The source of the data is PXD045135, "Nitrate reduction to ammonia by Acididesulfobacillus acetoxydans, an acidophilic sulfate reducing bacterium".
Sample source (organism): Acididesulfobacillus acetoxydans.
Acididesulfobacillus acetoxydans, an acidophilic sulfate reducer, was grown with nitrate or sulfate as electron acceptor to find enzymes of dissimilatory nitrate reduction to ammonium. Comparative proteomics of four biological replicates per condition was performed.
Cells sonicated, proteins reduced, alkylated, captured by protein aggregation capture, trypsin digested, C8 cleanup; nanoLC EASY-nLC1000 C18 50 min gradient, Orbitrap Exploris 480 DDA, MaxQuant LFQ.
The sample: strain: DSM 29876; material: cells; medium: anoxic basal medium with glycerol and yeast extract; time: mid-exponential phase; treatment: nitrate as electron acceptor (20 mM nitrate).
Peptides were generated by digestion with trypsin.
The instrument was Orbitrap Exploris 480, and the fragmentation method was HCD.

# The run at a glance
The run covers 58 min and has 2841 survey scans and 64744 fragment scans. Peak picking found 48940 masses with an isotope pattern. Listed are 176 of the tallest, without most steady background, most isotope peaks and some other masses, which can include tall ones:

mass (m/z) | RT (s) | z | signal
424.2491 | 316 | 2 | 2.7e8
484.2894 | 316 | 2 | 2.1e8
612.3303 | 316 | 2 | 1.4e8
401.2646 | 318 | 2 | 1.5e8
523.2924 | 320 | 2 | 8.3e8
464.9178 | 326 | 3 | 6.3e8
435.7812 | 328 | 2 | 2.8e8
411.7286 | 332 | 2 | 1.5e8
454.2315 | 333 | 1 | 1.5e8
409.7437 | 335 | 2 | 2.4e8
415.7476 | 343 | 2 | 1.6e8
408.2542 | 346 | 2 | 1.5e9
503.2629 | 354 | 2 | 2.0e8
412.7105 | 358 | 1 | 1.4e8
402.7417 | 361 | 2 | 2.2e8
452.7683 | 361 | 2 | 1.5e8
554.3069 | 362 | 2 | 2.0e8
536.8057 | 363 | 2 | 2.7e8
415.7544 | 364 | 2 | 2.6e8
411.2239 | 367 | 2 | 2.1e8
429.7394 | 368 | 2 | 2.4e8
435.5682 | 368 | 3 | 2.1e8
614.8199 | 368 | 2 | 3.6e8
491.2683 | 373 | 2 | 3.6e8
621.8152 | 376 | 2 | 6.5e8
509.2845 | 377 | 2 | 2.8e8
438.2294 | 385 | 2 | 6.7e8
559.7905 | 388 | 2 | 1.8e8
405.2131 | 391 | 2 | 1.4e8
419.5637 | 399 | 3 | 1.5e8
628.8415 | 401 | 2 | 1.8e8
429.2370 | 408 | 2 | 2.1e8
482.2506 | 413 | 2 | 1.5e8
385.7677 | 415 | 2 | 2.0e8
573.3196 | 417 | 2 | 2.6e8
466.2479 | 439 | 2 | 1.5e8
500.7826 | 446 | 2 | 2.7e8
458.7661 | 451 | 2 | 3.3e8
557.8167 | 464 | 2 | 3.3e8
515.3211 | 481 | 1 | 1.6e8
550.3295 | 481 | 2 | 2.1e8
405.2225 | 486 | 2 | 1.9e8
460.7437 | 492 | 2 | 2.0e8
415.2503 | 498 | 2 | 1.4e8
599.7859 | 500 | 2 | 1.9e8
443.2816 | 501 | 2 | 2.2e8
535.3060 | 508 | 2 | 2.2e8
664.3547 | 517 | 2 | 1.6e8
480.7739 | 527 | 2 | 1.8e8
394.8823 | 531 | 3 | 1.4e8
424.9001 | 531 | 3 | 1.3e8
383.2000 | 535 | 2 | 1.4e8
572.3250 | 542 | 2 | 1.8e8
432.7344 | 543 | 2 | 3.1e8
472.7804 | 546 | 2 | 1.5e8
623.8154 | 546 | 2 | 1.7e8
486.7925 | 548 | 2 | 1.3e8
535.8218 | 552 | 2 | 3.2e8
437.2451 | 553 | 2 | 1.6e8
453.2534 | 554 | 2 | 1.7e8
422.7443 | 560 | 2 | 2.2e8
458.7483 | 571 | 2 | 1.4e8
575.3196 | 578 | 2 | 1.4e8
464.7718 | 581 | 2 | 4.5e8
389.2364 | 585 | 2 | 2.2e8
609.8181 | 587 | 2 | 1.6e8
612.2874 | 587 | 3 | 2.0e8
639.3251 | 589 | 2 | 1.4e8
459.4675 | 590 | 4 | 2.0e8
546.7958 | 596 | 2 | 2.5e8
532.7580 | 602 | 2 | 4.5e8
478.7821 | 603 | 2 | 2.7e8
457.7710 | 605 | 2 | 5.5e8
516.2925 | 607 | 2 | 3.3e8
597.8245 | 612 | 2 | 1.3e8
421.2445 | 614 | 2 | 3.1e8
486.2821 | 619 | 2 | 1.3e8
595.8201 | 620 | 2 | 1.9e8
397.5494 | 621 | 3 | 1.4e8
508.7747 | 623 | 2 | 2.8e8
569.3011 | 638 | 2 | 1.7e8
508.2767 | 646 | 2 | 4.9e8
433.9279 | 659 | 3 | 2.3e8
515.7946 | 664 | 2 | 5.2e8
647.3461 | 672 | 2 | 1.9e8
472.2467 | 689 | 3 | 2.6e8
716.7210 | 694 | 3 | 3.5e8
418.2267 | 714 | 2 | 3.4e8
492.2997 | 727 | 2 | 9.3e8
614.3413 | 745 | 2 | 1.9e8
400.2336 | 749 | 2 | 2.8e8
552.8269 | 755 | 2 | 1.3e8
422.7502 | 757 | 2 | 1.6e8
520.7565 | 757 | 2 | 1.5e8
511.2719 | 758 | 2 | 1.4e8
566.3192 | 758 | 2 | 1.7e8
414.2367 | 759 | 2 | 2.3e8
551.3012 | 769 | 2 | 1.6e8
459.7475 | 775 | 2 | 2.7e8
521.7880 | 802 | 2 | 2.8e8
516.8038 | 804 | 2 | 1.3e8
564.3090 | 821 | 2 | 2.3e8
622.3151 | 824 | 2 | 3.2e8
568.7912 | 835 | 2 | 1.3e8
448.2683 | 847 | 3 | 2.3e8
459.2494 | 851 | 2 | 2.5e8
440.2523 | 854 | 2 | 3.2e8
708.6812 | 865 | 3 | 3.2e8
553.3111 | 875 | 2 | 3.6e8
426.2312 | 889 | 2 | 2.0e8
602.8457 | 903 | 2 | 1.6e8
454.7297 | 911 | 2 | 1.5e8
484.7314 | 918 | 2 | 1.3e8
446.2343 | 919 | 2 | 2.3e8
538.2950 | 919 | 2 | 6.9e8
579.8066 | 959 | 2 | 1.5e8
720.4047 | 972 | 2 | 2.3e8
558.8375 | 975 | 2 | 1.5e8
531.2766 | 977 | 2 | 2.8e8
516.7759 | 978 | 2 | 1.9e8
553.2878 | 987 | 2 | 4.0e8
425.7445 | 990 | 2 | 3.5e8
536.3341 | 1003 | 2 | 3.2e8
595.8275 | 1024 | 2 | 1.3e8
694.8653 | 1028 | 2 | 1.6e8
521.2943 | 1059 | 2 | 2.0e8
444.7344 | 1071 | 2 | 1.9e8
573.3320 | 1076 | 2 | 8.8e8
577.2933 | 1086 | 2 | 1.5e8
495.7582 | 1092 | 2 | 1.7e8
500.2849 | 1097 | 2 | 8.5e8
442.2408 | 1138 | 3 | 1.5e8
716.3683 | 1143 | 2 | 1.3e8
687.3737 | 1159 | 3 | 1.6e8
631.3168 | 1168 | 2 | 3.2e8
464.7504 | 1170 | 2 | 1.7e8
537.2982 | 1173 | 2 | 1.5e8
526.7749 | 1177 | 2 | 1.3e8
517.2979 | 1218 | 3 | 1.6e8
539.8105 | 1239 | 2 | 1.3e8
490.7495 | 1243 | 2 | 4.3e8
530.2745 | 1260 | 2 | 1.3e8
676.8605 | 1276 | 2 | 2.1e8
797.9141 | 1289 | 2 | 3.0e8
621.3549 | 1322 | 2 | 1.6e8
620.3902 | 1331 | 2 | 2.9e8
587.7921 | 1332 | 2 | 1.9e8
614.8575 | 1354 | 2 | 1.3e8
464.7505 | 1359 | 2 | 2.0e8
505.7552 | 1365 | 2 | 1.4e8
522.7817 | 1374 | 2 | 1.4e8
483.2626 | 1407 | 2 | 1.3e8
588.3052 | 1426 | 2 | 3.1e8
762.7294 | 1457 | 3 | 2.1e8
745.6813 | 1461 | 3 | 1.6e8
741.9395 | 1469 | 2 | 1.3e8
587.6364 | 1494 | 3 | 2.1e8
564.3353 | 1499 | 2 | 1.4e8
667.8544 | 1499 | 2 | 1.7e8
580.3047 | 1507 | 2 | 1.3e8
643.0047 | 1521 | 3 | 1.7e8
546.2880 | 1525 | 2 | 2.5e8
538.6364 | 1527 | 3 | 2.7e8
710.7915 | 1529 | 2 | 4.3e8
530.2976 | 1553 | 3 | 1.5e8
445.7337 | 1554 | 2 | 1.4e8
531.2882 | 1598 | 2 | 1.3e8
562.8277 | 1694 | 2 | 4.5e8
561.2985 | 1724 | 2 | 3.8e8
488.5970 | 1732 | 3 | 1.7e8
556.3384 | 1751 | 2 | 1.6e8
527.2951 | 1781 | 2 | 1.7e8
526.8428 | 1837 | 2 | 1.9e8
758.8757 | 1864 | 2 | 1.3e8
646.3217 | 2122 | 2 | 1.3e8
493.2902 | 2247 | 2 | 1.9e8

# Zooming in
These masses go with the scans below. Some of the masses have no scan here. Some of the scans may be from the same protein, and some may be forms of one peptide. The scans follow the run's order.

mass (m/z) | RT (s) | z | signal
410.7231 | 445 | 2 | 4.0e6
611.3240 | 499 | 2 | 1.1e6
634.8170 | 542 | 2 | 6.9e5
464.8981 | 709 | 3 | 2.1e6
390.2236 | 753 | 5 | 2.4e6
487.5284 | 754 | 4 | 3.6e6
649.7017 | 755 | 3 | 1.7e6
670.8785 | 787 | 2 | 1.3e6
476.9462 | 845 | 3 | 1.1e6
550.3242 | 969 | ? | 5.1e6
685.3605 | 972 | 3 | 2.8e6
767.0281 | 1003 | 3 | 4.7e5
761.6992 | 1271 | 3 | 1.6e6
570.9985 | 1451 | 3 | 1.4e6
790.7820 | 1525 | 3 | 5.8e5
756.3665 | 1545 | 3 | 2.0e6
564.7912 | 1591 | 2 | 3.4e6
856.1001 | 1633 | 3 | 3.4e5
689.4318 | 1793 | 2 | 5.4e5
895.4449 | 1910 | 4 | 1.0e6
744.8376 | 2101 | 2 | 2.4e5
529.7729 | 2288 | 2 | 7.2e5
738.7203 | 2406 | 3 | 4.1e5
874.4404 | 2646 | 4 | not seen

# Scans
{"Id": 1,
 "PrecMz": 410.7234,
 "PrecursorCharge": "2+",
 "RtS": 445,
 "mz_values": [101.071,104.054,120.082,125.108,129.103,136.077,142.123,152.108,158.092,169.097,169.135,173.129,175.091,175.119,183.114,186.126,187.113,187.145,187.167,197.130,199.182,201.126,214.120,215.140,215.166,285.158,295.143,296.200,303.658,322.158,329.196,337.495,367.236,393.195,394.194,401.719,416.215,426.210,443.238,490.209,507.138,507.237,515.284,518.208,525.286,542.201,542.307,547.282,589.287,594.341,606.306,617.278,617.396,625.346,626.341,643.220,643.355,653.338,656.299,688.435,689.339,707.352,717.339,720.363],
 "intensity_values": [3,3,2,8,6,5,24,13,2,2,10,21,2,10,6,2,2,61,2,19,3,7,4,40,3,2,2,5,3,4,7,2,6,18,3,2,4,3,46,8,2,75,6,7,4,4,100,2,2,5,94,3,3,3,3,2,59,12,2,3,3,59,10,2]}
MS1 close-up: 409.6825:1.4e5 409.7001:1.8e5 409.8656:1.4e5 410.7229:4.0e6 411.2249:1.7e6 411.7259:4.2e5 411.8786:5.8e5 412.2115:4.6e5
Fragment assignments: 175.119 = y1, 322.158 = y2, 393.195 = y3, 507.237 = y4, 606.306 = y5, 303.658 = y5++, 707.352 = y6, 215.140 = b2, 158.092 = y1-NH3, 329.196 = y3-CH4SO, 443.238 = y4-CH4SO, 490.209 = y4-NH3, 542.307 = y5-CH4SO, 589.287 = y5-NH3, 295.143 = y5-NH3++, 643.355 = y6-CH4SO, 689.339 = y6-H2O, 197.130 = b2-H2O, 296.200 = b3-H2O, 187.145 = a2, 401.719 = p-H2O++, 173.129 = int TV-CO, 183.114 = int TV-H2O, 186.126 = int VN-CO, 201.126 = int TV, 214.120 = int VN, 285.158 = int VNA, 104.054 = Imm-M
Best hit: LTVNAM(+15.99)R
Confidence: 99%
Other possibilities: none
From: NADH-quinone oxidoreductase subunit D (nuoD, A0A8S0X0P8)

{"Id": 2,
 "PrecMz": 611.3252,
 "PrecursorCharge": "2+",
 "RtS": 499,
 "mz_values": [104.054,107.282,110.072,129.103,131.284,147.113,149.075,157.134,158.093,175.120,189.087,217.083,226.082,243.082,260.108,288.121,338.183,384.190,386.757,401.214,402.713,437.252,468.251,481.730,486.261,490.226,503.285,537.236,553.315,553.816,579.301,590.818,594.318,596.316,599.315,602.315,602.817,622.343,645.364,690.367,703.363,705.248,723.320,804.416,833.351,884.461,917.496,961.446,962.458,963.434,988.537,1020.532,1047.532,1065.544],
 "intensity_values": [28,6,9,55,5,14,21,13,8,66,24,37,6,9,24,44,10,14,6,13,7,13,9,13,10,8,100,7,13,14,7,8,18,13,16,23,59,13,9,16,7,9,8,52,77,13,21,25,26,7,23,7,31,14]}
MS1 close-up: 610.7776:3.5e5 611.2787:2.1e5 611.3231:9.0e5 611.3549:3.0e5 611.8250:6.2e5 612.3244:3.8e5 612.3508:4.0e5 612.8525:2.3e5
Fragment assignments: 175.120 = y1, 338.183 = y2, 437.252 = y3, 503.285 = y8++, 217.083 = b2, 288.121 = b3, 884.461 = b8, 1047.532 = b9, 158.093 = y1-NH3, 690.367 = y5-NH3, 804.416 = y6-NH3, 402.713 = y6-NH3++, 917.496 = y7-NH3, 988.537 = y8-NH3, 384.190 = b7-H2O++, 189.087 = a2, 602.315 = p-H2O++
Best hit: SEAINNRVYR
Confidence: 99%
Other possibilities: none
From: Hemerythrin HHE cation binding domain protein (DEACI_0744, A0A8S0WLN5)

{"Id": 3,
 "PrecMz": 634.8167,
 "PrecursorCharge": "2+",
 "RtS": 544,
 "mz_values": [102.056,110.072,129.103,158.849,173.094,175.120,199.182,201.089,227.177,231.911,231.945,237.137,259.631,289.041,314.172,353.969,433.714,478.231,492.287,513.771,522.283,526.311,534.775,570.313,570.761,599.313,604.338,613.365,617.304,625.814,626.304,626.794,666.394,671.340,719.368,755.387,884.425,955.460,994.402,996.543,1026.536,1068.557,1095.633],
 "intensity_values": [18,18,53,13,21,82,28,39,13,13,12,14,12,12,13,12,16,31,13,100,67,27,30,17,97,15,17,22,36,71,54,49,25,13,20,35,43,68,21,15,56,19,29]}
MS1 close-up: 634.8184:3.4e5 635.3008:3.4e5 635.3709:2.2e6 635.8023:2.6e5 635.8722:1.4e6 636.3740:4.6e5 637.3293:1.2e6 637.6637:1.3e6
Fragment assignments: 175.120 = y1, 526.311 = y4, 755.387 = y6, 884.425 = y7, 955.460 = y8, 478.231 = y8++, 1068.557 = y9, 534.775 = y9++, 201.089 = b2, 314.172 = b3, 433.714 = y7-H2O++, 102.056 = a1, 173.094 = a2, 625.814 = p-H2O++, 626.304 = p-NH3++, 110.072 = Imm-H
Best hit: EALAENDHTLR
Confidence: 99%
Other possibilities: none
From: Glycosyltransferase (DEACI_2088, A0A8S0X7A4)

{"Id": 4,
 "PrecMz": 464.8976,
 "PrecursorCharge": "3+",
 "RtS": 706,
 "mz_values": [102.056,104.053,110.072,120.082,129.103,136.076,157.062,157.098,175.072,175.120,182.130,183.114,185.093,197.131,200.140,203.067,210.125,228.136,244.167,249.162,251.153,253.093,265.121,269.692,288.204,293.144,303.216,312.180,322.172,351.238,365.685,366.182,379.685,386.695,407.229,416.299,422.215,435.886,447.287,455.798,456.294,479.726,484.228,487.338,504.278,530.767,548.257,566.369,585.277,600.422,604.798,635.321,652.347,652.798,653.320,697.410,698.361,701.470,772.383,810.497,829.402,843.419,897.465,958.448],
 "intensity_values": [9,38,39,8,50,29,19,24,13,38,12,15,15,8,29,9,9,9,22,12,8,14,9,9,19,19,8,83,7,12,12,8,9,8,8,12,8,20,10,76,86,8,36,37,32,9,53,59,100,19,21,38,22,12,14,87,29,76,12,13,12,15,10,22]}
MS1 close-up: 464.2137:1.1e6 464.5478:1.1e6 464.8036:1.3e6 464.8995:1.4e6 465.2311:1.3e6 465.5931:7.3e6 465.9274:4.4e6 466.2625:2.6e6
Fragment assignments: 175.120 = y1, 288.204 = y2, 504.278 = y4, 635.321 = y5, 772.383 = y6, 386.695 = y6++, 843.419 = y7, 422.215 = y7++, 958.448 = y8, 479.726 = y8++, 548.257 = y9++, 604.798 = y10++, 653.320 = y11++, 435.886 = y11+++, 185.093 = b2, 379.685 = b7++, 157.098 = a2, 366.182 = int LHD, 102.056 = Imm-E, 104.053 = Imm-M, 110.072 = Imm-H
Best hit: SPLHDAHMSELR
Confidence: 99%
Other possibilities: none
From: Flagellar biosynthesis protein FlhF (DEACI_0254, A0A8S0WHW0)
Another precursor seems to contribute: AGIKPVMITGDHR (3+), giving 312.180 = y2, 484.228 = y4, 566.369 = b6, 585.277 = y5, 697.410 = b7, 698.361 = y6, 810.497 = b8, 829.402 = y7

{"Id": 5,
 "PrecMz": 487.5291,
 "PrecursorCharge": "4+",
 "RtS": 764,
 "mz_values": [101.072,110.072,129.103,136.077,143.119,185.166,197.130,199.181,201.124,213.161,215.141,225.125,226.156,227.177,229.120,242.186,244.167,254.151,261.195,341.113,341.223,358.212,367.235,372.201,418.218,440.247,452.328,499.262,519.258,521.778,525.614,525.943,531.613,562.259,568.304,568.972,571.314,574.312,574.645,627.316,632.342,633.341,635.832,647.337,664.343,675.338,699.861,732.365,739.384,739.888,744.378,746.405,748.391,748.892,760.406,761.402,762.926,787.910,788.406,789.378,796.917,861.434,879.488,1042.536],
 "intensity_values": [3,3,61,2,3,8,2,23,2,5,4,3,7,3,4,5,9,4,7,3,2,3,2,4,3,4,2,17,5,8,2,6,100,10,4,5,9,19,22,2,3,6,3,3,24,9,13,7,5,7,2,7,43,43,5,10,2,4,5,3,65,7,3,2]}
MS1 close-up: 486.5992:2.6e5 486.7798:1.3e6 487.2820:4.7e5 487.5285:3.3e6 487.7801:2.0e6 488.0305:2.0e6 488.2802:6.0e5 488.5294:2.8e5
Fragment assignments: 244.167 = y2, 358.212 = y3, 879.488 = y7, 440.247 = y7++, 1042.536 = y8, 521.778 = y8++, 571.314 = y9++, 635.832 = y10++, 664.343 = y11++, 699.861 = y12++, 748.391 = y13++, 499.262 = y13+++, 796.917 = y14++, 531.613 = y14+++, 574.312 = y15+++, 227.177 = b2, 452.328 = b4, 129.103 = y1-H2O, 226.156 = y2-H2O, 568.304 = y5-H2O, 627.316 = y10-NH3++, 739.384 = y13-H2O++, 739.888 = y13-NH3++, 787.910 = y14-H2O++, 788.406 = y14-NH3++, 199.181 = a2, 201.124 = int EV-CO, 229.120 = int EV, 242.186 = int IK, 110.072 = Imm-H, 136.077 = Imm-Y, 574.645 = y15+++ M+1, 748.892 = y13++ M+1
Best hit: IIKPPAGEVYHRVENPK
Confidence: 99%
Other possibilities: none
From: NADH-quinone oxidoreductase subunit D (nuoD, A0A8S0X0P8)

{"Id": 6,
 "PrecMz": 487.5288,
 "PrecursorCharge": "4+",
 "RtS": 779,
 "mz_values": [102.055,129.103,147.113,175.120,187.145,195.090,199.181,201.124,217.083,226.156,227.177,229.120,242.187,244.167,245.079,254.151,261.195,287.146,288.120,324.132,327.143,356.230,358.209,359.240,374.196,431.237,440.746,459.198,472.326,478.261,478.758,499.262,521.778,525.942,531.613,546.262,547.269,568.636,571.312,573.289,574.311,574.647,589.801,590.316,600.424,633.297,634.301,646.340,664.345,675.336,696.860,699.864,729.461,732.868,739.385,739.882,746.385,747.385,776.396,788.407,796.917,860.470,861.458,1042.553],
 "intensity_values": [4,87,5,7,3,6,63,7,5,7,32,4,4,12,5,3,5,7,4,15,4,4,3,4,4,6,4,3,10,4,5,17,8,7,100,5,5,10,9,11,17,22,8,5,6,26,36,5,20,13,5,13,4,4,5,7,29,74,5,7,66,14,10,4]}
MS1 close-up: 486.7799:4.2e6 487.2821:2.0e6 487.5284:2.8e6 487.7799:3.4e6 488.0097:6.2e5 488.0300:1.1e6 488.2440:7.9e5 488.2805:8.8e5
Same precursor as scan 5 and at about the same time. Recurring here: scan 5's y8++, y9++, y11++, y12++, y13+++, y14++, y14+++ and y15+++.
Fragment assignments: 147.113 = y1, 244.167 = y2, 358.209 = y3, 1042.553 = y8, 521.778 = y8++, 571.312 = y9++, 664.345 = y11++, 699.864 = y12++, 499.262 = y13+++, 796.917 = y14++, 531.613 = y14+++, 574.311 = y15+++, 227.177 = b2, 129.103 = y1-H2O, 226.156 = y2-H2O, 431.237 = y7-H2O++, 739.385 = y13-H2O++, 739.882 = y13-NH3++, 788.407 = y14-NH3++, 199.181 = a2, 201.124 = int EV-CO, 229.120 = int EV, 242.187 = int IK, 102.055 = Imm-E, 574.647 = y15+++ M+1
Best hit: IIKPPAGEVYHRVENPK
Confidence: 99%
Other possibilities: none
From: NADH-quinone oxidoreductase subunit D (nuoD, A0A8S0X0P8)

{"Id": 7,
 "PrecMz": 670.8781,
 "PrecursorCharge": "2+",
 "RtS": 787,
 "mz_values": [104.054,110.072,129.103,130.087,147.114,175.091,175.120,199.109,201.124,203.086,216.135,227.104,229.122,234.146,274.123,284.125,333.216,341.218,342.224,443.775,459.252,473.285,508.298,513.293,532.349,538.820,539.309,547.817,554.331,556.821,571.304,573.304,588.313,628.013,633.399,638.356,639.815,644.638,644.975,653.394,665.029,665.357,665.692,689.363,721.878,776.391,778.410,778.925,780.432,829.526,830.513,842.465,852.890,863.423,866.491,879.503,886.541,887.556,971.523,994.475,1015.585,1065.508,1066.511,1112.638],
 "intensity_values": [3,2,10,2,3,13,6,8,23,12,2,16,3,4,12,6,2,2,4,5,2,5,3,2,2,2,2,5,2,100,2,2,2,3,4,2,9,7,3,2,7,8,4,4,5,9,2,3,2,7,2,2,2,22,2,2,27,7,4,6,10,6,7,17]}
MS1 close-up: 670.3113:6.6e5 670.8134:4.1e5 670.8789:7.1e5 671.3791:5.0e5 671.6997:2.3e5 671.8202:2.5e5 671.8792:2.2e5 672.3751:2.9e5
Fragment assignments: 147.114 = y1, 234.146 = y2, 333.216 = y3, 532.349 = y5, 633.399 = y6, 829.526 = y8, 886.541 = y9, 443.775 = y9++, 1015.585 = y10, 508.298 = y10++, 1112.638 = y11, 556.821 = y11++, 229.122 = b2, 129.103 = y1-H2O, 130.087 = y1-NH3, 216.135 = y2-H2O, 547.817 = y11-H2O++, 201.124 = a2, 199.109 = int PE-CO, 227.104 = int PE, 284.125 = int PEG
Best hit: DIPEGPVTAKVSK
Confidence: 99%
Other possibilities: none
From: NADH-quinone oxidoreductase subunit D (nuoD, A0A8S0X0P8)

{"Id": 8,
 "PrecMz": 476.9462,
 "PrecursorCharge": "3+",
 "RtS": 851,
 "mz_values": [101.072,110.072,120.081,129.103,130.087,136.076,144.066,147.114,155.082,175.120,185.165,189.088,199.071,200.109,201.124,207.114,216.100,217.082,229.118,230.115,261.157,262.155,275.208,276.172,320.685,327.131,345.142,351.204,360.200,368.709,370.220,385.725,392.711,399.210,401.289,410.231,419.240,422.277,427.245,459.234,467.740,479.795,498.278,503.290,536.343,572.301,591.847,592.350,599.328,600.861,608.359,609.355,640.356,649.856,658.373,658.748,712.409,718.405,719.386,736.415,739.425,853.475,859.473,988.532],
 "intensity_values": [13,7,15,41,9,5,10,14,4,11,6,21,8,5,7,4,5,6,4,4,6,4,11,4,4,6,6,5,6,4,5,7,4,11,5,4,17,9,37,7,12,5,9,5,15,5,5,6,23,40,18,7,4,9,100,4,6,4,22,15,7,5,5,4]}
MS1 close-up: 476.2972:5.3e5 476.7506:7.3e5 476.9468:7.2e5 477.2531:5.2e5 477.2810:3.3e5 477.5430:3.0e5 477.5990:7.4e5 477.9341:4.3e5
Fragment assignments: 175.120 = y1, 401.289 = y3, 479.795 = y8++, 536.343 = y9++, 600.861 = y10++, 658.373 = y11++, 229.118 = b2, 591.847 = y10-H2O++, 592.350 = y10-NH3++, 649.856 = y11-NH3++, 201.124 = a2
Best hit: LDEIRESGKILR
Confidence: 99%
Other possibilities: none
From: NADH-quinone oxidoreductase subunit D (nuoD, A0A8S0X0P8)
Another precursor seems to contribute: DTQWFKK (2+), giving 147.114 = y1, 217.082 = b2, 275.208 = y2, 345.142 = b3, 422.277 = y3, 608.359 = y4, 736.415 = y5

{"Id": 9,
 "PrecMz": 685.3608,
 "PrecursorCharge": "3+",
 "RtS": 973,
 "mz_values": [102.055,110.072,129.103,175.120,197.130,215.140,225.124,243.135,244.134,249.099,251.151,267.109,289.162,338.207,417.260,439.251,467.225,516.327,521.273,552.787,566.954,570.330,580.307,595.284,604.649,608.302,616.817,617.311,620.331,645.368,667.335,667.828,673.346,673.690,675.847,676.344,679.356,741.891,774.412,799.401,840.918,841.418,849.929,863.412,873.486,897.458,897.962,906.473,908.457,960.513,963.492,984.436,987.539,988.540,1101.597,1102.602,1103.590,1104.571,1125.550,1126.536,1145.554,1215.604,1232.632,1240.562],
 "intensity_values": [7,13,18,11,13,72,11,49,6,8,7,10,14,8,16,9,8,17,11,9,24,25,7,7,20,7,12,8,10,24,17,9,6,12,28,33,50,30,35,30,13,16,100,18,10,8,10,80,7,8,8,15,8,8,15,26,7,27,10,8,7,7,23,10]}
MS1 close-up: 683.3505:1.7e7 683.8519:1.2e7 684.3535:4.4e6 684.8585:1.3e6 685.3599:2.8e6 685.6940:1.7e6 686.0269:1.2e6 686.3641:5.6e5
Fragment assignments: 175.120 = y1, 289.162 = y2, 417.260 = y3, 516.327 = y4, 645.368 = y5, 774.412 = y6, 873.486 = y7, 960.513 = y8, 1104.571 = y10, 552.787 = y10++, 1232.632 = y11, 616.817 = y11++, 741.891 = y13++, 799.401 = y14++, 849.929 = y15++, 566.954 = y15+++, 906.473 = y16++, 604.649 = y16+++, 243.135 = b2, 1215.604 = y11-NH3, 608.302 = y11-NH3++, 676.344 = y12-H2O++, 840.918 = y15-H2O++, 841.418 = y15-NH3++, 897.458 = y16-H2O++, 897.962 = y16-NH3++, 225.124 = b2-H2O, 338.207 = b3-H2O, 439.251 = b4-H2O, 102.055 = a1, 215.140 = a2, 679.356 = p-H2O+++, 251.151 = int LH, 467.225 = int TDLH, 110.072 = Imm-H
Best hit: ELITDLHQGSSVEEVKNR
Confidence: 99%
Other possibilities: none
From: Hemerythrin HHE cation binding domain protein (DEACI_0744, A0A8S0WLN5)

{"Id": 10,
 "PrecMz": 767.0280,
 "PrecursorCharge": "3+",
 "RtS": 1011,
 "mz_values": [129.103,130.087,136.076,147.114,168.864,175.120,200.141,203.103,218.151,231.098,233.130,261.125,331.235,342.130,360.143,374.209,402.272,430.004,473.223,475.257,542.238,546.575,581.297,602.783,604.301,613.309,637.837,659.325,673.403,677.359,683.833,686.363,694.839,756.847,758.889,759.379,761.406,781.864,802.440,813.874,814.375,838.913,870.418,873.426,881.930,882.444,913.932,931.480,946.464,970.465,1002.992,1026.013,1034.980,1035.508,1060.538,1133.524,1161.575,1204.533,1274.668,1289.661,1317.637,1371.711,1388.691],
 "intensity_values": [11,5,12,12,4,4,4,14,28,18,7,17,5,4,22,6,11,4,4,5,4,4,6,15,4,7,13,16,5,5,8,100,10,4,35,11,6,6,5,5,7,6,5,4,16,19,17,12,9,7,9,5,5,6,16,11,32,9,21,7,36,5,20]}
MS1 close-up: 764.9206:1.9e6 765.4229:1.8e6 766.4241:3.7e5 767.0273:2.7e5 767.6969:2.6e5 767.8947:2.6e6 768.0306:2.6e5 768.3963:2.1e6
Fragment assignments: 175.120 = y1, 946.464 = y8, 756.847 = y13++, 813.874 = y14++, 870.418 = y15++, 913.932 = y16++, 970.465 = y17++, 1034.980 = y18++, 231.098 = b2, 360.143 = b3, 473.223 = b4, 881.930 = y16-CH4SO++, 1002.992 = y18-CH4SO++, 342.130 = b3-H2O, 542.238 = b5-H2O, 203.103 = a2, 814.375 = y14++ M+1
Best hit: TEELSLNM(+15.99)GPQHPSM(+15.99)HGVFR
Confidence: 90%
Other possibilities: none
From: NADH-quinone oxidoreductase subunit D (nuoD, A0A8S0X0P8)
Another precursor seems to contribute: YPLTEEERDAIAK (2+), giving 147.114 = y1, 218.151 = y2, 261.125 = b2, 331.235 = y3, 374.209 = b3, 402.272 = y4, 475.257 = b4, 604.301 = b5, 673.403 = y6, 802.440 = y7, 1060.538 = y9, 1161.575 = y10, 1274.668 = y11, 1317.637 = b11, 1371.711 = y12

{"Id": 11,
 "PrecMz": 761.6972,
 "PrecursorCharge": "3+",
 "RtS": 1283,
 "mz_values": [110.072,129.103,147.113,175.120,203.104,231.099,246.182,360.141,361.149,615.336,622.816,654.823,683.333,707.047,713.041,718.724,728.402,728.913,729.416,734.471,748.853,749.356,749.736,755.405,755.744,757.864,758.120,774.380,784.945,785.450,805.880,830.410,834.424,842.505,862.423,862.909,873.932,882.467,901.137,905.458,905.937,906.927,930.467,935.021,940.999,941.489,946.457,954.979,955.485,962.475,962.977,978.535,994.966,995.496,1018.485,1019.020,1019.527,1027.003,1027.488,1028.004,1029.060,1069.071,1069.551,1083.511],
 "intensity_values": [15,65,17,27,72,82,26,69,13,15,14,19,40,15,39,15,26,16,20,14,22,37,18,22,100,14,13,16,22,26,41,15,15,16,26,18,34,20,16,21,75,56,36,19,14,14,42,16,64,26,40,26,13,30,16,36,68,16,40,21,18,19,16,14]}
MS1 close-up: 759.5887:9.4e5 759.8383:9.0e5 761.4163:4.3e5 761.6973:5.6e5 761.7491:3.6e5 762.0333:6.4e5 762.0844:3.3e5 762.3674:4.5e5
Against scan 10, this peptide measures about 15.99 Da lighter. Shared peaks include scan 10's b2, b3, y1 and y8. Shifted by that mass, divided by the ion's charge: scan 10's y13++ to 748.853, y14++ to 805.880, y15++ to 862.423, y16++ to 905.937, y17++ to 962.475.
Fragment assignments: 175.120 = y1, 615.336 = y5, 946.457 = y8, 1083.511 = y9, 654.823 = y11++, 683.333 = y12++, 748.853 = y13++, 805.880 = y14++, 862.423 = y15++, 905.937 = y16++, 962.475 = y17++, 1027.003 = y18++, 231.099 = b2, 360.141 = b3, 882.467 = y8-CH4SO, 1019.527 = y9-CH4SO, 873.932 = y16-CH4SO++, 1018.485 = y18-NH3++, 203.104 = a2, 110.072 = Imm-H, 749.356 = y13++ M+1, 962.977 = y17++ M+1
Best hit: TEELSLNMGPQHPSM(+15.99)HGVFR
Confidence: 99%
Other possibilities: none
From: NADH-quinone oxidoreductase subunit D (nuoD, A0A8S0X0P8)

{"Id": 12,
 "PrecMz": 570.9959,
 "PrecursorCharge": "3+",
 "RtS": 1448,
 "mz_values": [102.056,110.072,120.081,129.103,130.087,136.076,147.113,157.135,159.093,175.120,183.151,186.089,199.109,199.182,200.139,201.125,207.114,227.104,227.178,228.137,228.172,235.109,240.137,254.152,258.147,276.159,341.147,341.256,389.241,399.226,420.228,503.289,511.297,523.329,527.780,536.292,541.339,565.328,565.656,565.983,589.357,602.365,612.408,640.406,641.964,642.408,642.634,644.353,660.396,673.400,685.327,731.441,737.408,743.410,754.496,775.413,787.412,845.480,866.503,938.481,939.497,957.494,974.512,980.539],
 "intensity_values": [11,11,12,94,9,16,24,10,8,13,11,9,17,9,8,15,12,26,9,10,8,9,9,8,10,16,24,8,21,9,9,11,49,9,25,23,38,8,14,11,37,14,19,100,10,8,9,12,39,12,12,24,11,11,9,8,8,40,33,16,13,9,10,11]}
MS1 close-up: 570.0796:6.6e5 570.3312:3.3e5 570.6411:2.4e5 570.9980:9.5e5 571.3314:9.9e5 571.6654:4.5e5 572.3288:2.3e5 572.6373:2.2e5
Fragment assignments: 147.113 = y1, 276.159 = y2, 389.241 = y3, 589.357 = y5, 660.396 = y6, 731.441 = y7, 845.480 = y8, 974.512 = y9, 536.292 = y10++, 541.339 = b5, 640.406 = b6, 866.503 = b8, 980.539 = b9, 129.103 = y1-H2O, 130.087 = y1-NH3, 258.147 = y2-H2O, 957.494 = y9-NH3, 527.780 = y10-NH3++, 523.329 = b5-H2O, 612.408 = a6, 565.328 = p-NH3+++, 186.089 = int NA, 199.109 = int PE-CO, 199.182 = int LL-CO, 201.125 = int TV, 227.104 = int PE, 227.178 = int LL, 341.147 = int PEN, 399.226 = int LADV, 102.056 = Imm-E
Best hit: KLLADVPENAATVIEK
Confidence: 99%
Other possibilities: none
From: Hemerythrin HHE cation binding domain protein (DEACI_0744, A0A8S0WLN5)

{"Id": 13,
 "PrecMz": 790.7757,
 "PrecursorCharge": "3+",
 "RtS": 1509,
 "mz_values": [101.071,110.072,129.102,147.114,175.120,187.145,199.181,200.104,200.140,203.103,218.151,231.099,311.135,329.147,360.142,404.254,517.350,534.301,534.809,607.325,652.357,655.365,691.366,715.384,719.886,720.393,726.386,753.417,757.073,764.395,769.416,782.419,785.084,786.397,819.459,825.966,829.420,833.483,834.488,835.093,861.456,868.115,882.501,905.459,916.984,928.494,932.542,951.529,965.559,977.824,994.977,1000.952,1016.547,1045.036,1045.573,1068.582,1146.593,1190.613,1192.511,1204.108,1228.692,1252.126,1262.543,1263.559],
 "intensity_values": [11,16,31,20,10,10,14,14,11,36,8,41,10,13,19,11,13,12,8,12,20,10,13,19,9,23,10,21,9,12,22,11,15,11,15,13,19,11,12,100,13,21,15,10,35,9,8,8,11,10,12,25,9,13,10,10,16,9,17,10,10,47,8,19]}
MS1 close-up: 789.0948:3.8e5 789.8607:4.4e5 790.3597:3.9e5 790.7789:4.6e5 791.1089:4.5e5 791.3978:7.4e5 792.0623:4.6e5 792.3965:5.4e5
Fragment assignments: 147.114 = y1, 218.151 = y2, 404.254 = y4, 691.366 = y7, 819.459 = y8, 932.542 = y9, 1190.613 = y11, 652.357 = y12++, 769.416 = y14++, 825.966 = y15++, 882.501 = y16++, 715.384 = y19+++, 607.325 = b5, 720.393 = b6, 833.483 = b7, 534.301 = b9++, 655.365 = b11++, 719.886 = b12++, 129.102 = y1-H2O, 200.140 = y2-H2O, 1068.582 = b19-NH3++, 199.181 = a2, 785.084 = p-NH3+++, 110.072 = Imm-H
Best hit: LLNEHILPHLEELKTADSVAK
Confidence: 99%
Other possibilities: none
From: Hemerythrin HHE cation binding domain protein (DEACI_0744, A0A8S0WLN5)

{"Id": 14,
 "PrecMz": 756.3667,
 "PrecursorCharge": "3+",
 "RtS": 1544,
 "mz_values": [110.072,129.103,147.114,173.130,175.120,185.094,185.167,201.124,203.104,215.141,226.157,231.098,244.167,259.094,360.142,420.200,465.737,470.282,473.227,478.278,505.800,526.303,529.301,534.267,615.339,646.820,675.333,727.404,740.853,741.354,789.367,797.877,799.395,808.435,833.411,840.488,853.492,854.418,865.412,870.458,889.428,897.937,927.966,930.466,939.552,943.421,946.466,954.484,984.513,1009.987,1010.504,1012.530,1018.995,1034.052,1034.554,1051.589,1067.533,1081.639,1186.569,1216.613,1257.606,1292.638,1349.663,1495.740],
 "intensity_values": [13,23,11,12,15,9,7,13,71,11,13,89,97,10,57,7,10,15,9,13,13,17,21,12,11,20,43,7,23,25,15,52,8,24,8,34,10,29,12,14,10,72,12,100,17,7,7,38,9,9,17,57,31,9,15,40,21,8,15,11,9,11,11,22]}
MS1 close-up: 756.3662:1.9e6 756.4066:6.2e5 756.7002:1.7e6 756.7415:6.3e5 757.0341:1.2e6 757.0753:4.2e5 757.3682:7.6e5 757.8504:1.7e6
Relative to scan 11, this peptide measures about 15.99 Da lighter. Shared peaks include that scan's b2, b3, y1 and y5. Shifted by that mass, divided by the ion's charge: that scan's y8 to 930.466, y9 to 1067.533, y11++ to 646.820, y12++ to 675.333, y13++ to 740.853.
Fragment assignments: 175.120 = y1, 478.278 = y4, 615.339 = y5, 833.411 = y7, 930.466 = y8, 465.737 = y8++, 1067.533 = y9, 534.267 = y9++, 1292.638 = y11, 646.820 = y11++, 1349.663 = y12, 675.333 = y12++, 740.853 = y13++, 797.877 = y14++, 854.418 = y15++, 897.937 = y16++, 954.484 = y17++, 1018.995 = y18++, 231.098 = b2, 360.142 = b3, 473.227 = b4, 789.367 = y14-NH3++, 889.428 = y16-NH3++, 1009.987 = y18-H2O++, 203.104 = a2, 173.130 = int LS-CO, 185.094 = int PS, 201.124 = int LS, 259.094 = int EE, 420.200 = int GPQH, 110.072 = Imm-H, 741.354 = y13++ M+1
Best hit: TEELSLNMGPQHPSMHGVFR
Confidence: 99%
Other possibilities: none
From: NADH-quinone oxidoreductase subunit D (nuoD, A0A8S0X0P8)

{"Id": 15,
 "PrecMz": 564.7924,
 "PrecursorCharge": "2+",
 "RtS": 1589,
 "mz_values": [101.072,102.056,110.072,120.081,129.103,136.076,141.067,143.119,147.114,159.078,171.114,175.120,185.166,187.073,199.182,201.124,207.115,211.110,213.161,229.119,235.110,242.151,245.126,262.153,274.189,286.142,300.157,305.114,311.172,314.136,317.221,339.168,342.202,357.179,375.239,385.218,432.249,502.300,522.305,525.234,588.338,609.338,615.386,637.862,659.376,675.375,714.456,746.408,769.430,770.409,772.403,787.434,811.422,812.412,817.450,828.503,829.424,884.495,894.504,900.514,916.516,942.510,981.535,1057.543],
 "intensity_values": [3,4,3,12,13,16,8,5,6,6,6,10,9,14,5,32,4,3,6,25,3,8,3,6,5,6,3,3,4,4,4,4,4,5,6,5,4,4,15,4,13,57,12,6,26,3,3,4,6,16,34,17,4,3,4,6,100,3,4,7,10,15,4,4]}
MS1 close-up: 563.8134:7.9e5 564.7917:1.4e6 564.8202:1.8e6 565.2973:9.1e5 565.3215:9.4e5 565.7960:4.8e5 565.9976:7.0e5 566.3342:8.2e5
Fragment assignments: 175.120 = y1, 262.153 = y2, 375.239 = y3, 522.305 = y4, 609.338 = y5, 772.403 = y6, 829.424 = y7, 942.510 = y8, 1057.543 = y9, 187.073 = b2, 300.157 = b3, 357.179 = b4, 245.126 = y2-NH3, 811.422 = y7-H2O, 339.168 = b4-H2O, 159.078 = a2, 143.119 = int LG-CO, 171.114 = int LG, 201.124 = int IS, 207.115 = int SF-CO, 235.110 = int SF, 286.142 = int DLG, 120.081 = Imm-F, 136.076 = Imm-Y
Best hit: ADLGYSFISR
Confidence: 99%
Other possibilities: none
From: Transcription regulator HTH, LysR (DEACI_1906, A0A8S0WFQ0)
Another precursor seems to contribute: DLIQAGVDAVK (2+), giving 147.114 = y1, 229.119 = b2, 317.221 = y3, 342.202 = b3, 432.249 = y4, 588.338 = y6, 659.376 = y7, 787.434 = y8

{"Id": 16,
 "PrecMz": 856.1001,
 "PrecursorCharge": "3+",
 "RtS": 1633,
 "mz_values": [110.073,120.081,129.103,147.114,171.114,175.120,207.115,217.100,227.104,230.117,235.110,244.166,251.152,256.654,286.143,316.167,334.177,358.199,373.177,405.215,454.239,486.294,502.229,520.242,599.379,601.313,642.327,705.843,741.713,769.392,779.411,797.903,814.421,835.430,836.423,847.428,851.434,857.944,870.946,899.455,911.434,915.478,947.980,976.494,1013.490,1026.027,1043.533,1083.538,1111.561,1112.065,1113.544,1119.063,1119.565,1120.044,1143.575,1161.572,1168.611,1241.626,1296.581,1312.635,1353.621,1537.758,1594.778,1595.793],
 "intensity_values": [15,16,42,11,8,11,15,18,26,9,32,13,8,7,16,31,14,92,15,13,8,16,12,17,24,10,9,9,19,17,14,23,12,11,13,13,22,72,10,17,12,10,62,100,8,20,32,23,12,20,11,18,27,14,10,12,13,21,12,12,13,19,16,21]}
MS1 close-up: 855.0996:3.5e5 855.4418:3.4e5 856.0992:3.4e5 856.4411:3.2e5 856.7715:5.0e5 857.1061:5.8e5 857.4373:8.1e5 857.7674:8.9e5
Fragment assignments: nothing assigned
Best hit: unassigned

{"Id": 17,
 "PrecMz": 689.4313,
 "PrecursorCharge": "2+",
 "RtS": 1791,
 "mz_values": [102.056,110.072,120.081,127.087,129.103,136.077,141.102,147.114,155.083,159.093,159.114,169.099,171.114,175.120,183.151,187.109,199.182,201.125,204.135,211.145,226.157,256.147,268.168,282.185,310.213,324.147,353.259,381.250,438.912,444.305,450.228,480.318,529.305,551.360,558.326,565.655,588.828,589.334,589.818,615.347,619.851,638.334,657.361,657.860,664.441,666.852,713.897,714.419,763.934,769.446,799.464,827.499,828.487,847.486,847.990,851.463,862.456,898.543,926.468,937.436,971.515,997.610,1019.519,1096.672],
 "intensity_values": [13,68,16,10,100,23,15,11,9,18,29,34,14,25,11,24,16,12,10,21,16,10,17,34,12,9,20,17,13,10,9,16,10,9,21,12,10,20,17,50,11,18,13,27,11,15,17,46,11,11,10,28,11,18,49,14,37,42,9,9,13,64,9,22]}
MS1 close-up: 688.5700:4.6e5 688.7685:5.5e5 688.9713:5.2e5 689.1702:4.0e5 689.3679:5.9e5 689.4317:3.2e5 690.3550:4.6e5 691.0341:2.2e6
Fragment assignments: 147.114 = y1, 204.135 = y2, 558.326 = y6, 615.347 = y7, 714.419 = y8, 827.499 = y9, 898.543 = y10, 997.610 = y11, 1096.672 = y12, 169.099 = b2, 282.185 = b3, 381.250 = b4, 480.318 = b5, 551.360 = b6, 664.441 = b7, 129.103 = y1-H2O, 187.109 = y2-NH3, 141.102 = a2, 353.259 = a4, 310.213 = int PLV
Best hit: APLVVALVGPTGVGK
Confidence: 99%
Other possibilities: none
From: Flagellar biosynthesis protein FlhF (DEACI_0254, A0A8S0WHW0)

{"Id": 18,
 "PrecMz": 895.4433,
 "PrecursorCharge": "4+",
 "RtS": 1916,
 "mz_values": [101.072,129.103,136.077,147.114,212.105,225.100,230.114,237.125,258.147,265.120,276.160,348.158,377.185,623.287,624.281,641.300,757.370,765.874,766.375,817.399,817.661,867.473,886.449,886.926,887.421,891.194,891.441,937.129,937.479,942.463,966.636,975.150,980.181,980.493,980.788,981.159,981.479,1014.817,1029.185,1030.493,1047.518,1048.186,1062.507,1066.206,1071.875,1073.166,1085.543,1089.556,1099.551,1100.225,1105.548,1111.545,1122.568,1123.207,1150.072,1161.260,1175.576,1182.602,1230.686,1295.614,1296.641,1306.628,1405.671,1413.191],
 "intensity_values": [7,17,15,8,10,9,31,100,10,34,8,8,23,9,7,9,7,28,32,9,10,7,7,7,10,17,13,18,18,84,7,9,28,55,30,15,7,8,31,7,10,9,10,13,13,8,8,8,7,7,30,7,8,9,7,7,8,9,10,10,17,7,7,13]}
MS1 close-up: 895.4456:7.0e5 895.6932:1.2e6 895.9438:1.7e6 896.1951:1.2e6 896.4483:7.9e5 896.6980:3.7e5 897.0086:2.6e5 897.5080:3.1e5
Fragment assignments: 147.114 = y1, 276.160 = y2, 1182.602 = y10, 1296.641 = y11, 765.874 = y13++, 1413.191 = y24++, 942.463 = y24+++, 1029.185 = y26+++, 1071.875 = y27+++, 1105.548 = y28+++, 265.120 = b2, 641.300 = b5, 129.103 = y1-H2O, 258.147 = y2-H2O, 757.370 = y13-NH3++, 348.158 = b3-H2O, 623.287 = b5-H2O, 624.281 = b5-NH3, 937.479 = b15-NH3++, 980.493 = b16-H2O++, 237.125 = a2, 891.194 = p-NH3++++, 212.105 = int TQ-H2O, 230.114 = int TQ, 377.185 = int TQF, 101.072 = Imm-Q, 136.077 = Imm-Y, 766.375 = y13++ M+1, 891.441 = p-NH3++++ M+1
Best hit: TYTQFIPYTDRLDYLSAPHNNMAYVQTVEK
Confidence: 90%
Other possibilities: none
From: NADH-quinone oxidoreductase subunit D (nuoD, A0A8S0X0P8)

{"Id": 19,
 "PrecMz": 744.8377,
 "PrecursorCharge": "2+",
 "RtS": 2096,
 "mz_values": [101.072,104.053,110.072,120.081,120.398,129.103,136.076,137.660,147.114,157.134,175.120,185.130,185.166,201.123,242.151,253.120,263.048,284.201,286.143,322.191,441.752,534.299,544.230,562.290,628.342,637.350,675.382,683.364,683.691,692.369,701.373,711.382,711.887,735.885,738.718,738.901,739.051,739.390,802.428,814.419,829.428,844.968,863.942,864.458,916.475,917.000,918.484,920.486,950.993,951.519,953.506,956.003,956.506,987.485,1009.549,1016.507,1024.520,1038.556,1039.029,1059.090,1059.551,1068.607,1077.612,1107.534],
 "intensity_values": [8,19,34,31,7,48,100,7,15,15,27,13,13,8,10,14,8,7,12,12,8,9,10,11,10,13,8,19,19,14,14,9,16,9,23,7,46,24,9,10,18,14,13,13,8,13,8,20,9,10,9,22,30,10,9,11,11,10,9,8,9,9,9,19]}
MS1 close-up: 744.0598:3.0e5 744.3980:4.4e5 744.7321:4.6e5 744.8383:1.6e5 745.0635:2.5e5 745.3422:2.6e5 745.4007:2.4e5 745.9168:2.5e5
Fragment assignments: 253.120 = y2, 185.130 = b2, 562.290 = b5, 675.382 = b6, 157.134 = a2, 104.053 = Imm-M, 136.076 = Imm-Y
Best hit: LADYVLGEEDMYA
Confidence: 90%
Other possibilities: none
From: Flagellar biosynthesis protein FlhF (DEACI_0254, A0A8S0WHW0)

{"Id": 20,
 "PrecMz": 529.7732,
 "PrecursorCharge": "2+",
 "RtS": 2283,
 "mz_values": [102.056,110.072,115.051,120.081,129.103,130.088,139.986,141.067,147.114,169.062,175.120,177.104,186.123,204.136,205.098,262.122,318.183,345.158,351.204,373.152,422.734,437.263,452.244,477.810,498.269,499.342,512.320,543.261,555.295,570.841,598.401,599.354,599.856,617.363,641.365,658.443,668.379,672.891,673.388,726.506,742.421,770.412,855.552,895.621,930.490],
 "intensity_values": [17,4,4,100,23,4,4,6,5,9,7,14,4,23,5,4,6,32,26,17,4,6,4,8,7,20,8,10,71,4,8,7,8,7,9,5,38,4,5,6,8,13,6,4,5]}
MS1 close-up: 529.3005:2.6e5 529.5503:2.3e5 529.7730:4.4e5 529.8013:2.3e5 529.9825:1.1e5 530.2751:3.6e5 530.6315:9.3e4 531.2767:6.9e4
Fragment assignments: 147.114 = y1, 204.136 = y2, 351.204 = y3, 498.269 = y4, 555.295 = y5, 668.379 = y6, 129.103 = y1-H2O, 130.088 = y1-NH3, 186.123 = y2-H2O, 169.062 = b2-H2O, 373.152 = b4-H2O, 543.261 = b6-H2O, 102.056 = a1, 115.051 = int GG, 177.104 = int GF-CO, 205.098 = int GF, 262.122 = int GGF, 318.183 = int GFL, 120.081 = Imm-F
Best hit: EGGFLGFFGK
Confidence: 99%
Other possibilities: none
From: Flagellar biosynthesis protein FlhF (DEACI_0254, A0A8S0WHW0)
Another precursor seems to contribute: LRLEEEFGGEVEKVPVKR (4+), giving 175.120 = y1, 512.320 = b4, 641.365 = b5, 726.506 = y6, 770.412 = b6

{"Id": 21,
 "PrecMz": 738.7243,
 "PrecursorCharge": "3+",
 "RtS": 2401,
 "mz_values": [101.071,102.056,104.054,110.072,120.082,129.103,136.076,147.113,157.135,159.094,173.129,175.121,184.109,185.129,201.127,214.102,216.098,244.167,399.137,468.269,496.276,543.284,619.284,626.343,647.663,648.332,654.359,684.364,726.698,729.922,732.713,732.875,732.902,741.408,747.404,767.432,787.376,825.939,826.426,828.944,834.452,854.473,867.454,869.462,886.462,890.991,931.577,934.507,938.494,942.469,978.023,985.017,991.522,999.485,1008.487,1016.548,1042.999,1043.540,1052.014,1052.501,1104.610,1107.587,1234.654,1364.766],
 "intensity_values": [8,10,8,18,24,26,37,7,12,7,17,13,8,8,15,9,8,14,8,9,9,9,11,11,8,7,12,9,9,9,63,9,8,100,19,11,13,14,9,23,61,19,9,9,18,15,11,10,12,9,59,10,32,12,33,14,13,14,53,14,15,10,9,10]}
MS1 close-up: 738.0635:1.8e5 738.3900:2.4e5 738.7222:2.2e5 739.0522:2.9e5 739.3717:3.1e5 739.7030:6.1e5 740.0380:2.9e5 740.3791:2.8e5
Fragment assignments: 175.121 = y1, 741.408 = y13++, 834.452 = y14++, 890.991 = y15++, 934.507 = y16++, 978.023 = y17++, 1043.540 = y18++, 684.364 = y12-NH3++, 732.902 = y13-NH3++, 825.939 = y14-NH3++, 101.071 = a1, 732.713 = p-H2O+++, 102.056 = Imm-E, 104.054 = Imm-M, 159.094 = Imm-W
Best hit: QMSSIWPQALQGWAEGLRR
Confidence: 90%
Other possibilities: none
From: Flagellar biosynthesis protein FlhF (DEACI_0254, A0A8S0WHW0)
Another precursor seems to contribute: LSDEDYELFLHSLWHGVR (3+), giving 201.127 = b2, 468.269 = y4, 767.432 = y6, 854.473 = y7, 1104.610 = y9, 1364.766 = y11

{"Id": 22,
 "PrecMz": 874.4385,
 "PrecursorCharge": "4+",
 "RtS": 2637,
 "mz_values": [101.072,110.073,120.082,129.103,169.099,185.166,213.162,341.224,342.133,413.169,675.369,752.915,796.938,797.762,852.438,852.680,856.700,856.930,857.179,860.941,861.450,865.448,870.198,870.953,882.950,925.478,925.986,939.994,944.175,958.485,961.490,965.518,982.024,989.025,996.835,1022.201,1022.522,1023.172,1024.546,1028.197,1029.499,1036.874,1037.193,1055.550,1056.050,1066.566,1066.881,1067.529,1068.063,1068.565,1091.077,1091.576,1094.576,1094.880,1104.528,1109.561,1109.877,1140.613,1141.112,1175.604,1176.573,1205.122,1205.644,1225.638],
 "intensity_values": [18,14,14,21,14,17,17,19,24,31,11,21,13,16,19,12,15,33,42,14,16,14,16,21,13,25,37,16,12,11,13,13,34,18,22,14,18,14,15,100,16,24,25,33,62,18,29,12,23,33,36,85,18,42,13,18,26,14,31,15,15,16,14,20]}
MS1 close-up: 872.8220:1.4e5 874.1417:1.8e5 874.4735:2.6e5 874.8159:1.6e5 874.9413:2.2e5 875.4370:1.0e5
Fragment assignments: 882.950 = y15++, 989.025 = y17++, 1024.546 = y18++, 1068.063 = y19++, 1225.638 = y22++, 1028.197 = y29+++, 1109.561 = y31+++, 169.099 = b2, 413.169 = b4, 856.930 = b18-H2O++, 870.198 = p-NH3++++, 342.133 = int PED, 101.072 = Imm-Q, 110.073 = Imm-H, 1068.565 = y19++ M+1
Best hit: APEDPGVGNAHTDVSAVLTELRQTQTLVSDMSR
Confidence: 60%
Other possibilities: something else (confidence 40%)
From: Flagellar biosynthesis protein FlhF (DEACI_0254, A0A8S0WHW0), if the peptide is right

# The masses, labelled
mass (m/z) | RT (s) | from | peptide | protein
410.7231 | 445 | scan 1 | LTVNAM(+15.99)R | nuoD
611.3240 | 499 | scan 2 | SEAINNRVYR | Hemerythrin HHE cation binding domain protein (A0A8S0WLN5)
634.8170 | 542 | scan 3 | EALAENDHTLR | Glycosyltransferase (A0A8S0X7A4)
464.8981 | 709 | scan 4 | SPLHDAHMSELR | Flagellar biosynthesis protein FlhF (A0A8S0WHW0)
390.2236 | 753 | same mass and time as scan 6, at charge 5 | IIKPPAGEVYHRVENPK | nuoD
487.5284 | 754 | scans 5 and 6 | IIKPPAGEVYHRVENPK | nuoD
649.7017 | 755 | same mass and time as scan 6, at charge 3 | IIKPPAGEVYHRVENPK | nuoD
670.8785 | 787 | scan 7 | DIPEGPVTAKVSK | nuoD
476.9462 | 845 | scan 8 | LDEIRESGKILR | nuoD
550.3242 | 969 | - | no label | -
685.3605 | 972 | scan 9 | ELITDLHQGSSVEEVKNR | Hemerythrin HHE cation binding domain protein (A0A8S0WLN5)
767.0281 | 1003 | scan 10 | TEELSLNM(+15.99)GPQHPSM(+15.99)HGVFR | nuoD
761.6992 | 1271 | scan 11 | TEELSLNMGPQHPSM(+15.99)HGVFR | nuoD
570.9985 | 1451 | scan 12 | KLLADVPENAATVIEK | Hemerythrin HHE cation binding domain protein (A0A8S0WLN5)
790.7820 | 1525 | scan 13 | LLNEHILPHLEELKTADSVAK | Hemerythrin HHE cation binding domain protein (A0A8S0WLN5)
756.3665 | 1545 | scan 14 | TEELSLNMGPQHPSMHGVFR | nuoD
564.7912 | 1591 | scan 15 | ADLGYSFISR | Transcription regulator HTH, LysR (A0A8S0WFQ0)
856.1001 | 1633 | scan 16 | no label | -
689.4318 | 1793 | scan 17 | APLVVALVGPTGVGK | Flagellar biosynthesis protein FlhF (A0A8S0WHW0)
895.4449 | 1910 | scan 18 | TYTQFIPYTDRLDYLSAPHNNMAYVQTVEK | nuoD
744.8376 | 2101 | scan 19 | LADYVLGEEDMYA | Flagellar biosynthesis protein FlhF (A0A8S0WHW0)
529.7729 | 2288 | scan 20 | EGGFLGFFGK | Flagellar biosynthesis protein FlhF (A0A8S0WHW0)
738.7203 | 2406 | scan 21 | QMSSIWPQALQGWAEGLRR | Flagellar biosynthesis protein FlhF (A0A8S0WHW0)
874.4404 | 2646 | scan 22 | APEDPGVGNAHTDVSAVLTELRQTQTLVSDMSR (uncertain) | Flagellar biosynthesis protein FlhF (A0A8S0WHW0), if the peptide is right

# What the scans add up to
- Scans 1, 5, 6, 7, 8, 10, 11, 14 and 18: 6 peptides of NADH-quinone oxidoreductase subunit D (nuoD, A0A8S0X0P8). These scans cover residues 6-25, 57-86, 151-157, 263-274 and 279-308 of its 367 residues.
- Scans 2, 9, 12 and 13: 4 peptides of Hemerythrin HHE cation binding domain protein (DEACI_0744, A0A8S0WLN5). These scans cover residues 2-11, 17-34, 109-129 and 186-201 of its 410 residues.
- Scans 4, 17, 19, 20 and 21: 5 peptides of Flagellar biosynthesis protein FlhF (DEACI_0254, A0A8S0WHW0). These scans cover residues 36-45, 161-179, 233-247, 323-334 and 418-430 of its 430 residues. Scan 22 may belong here too.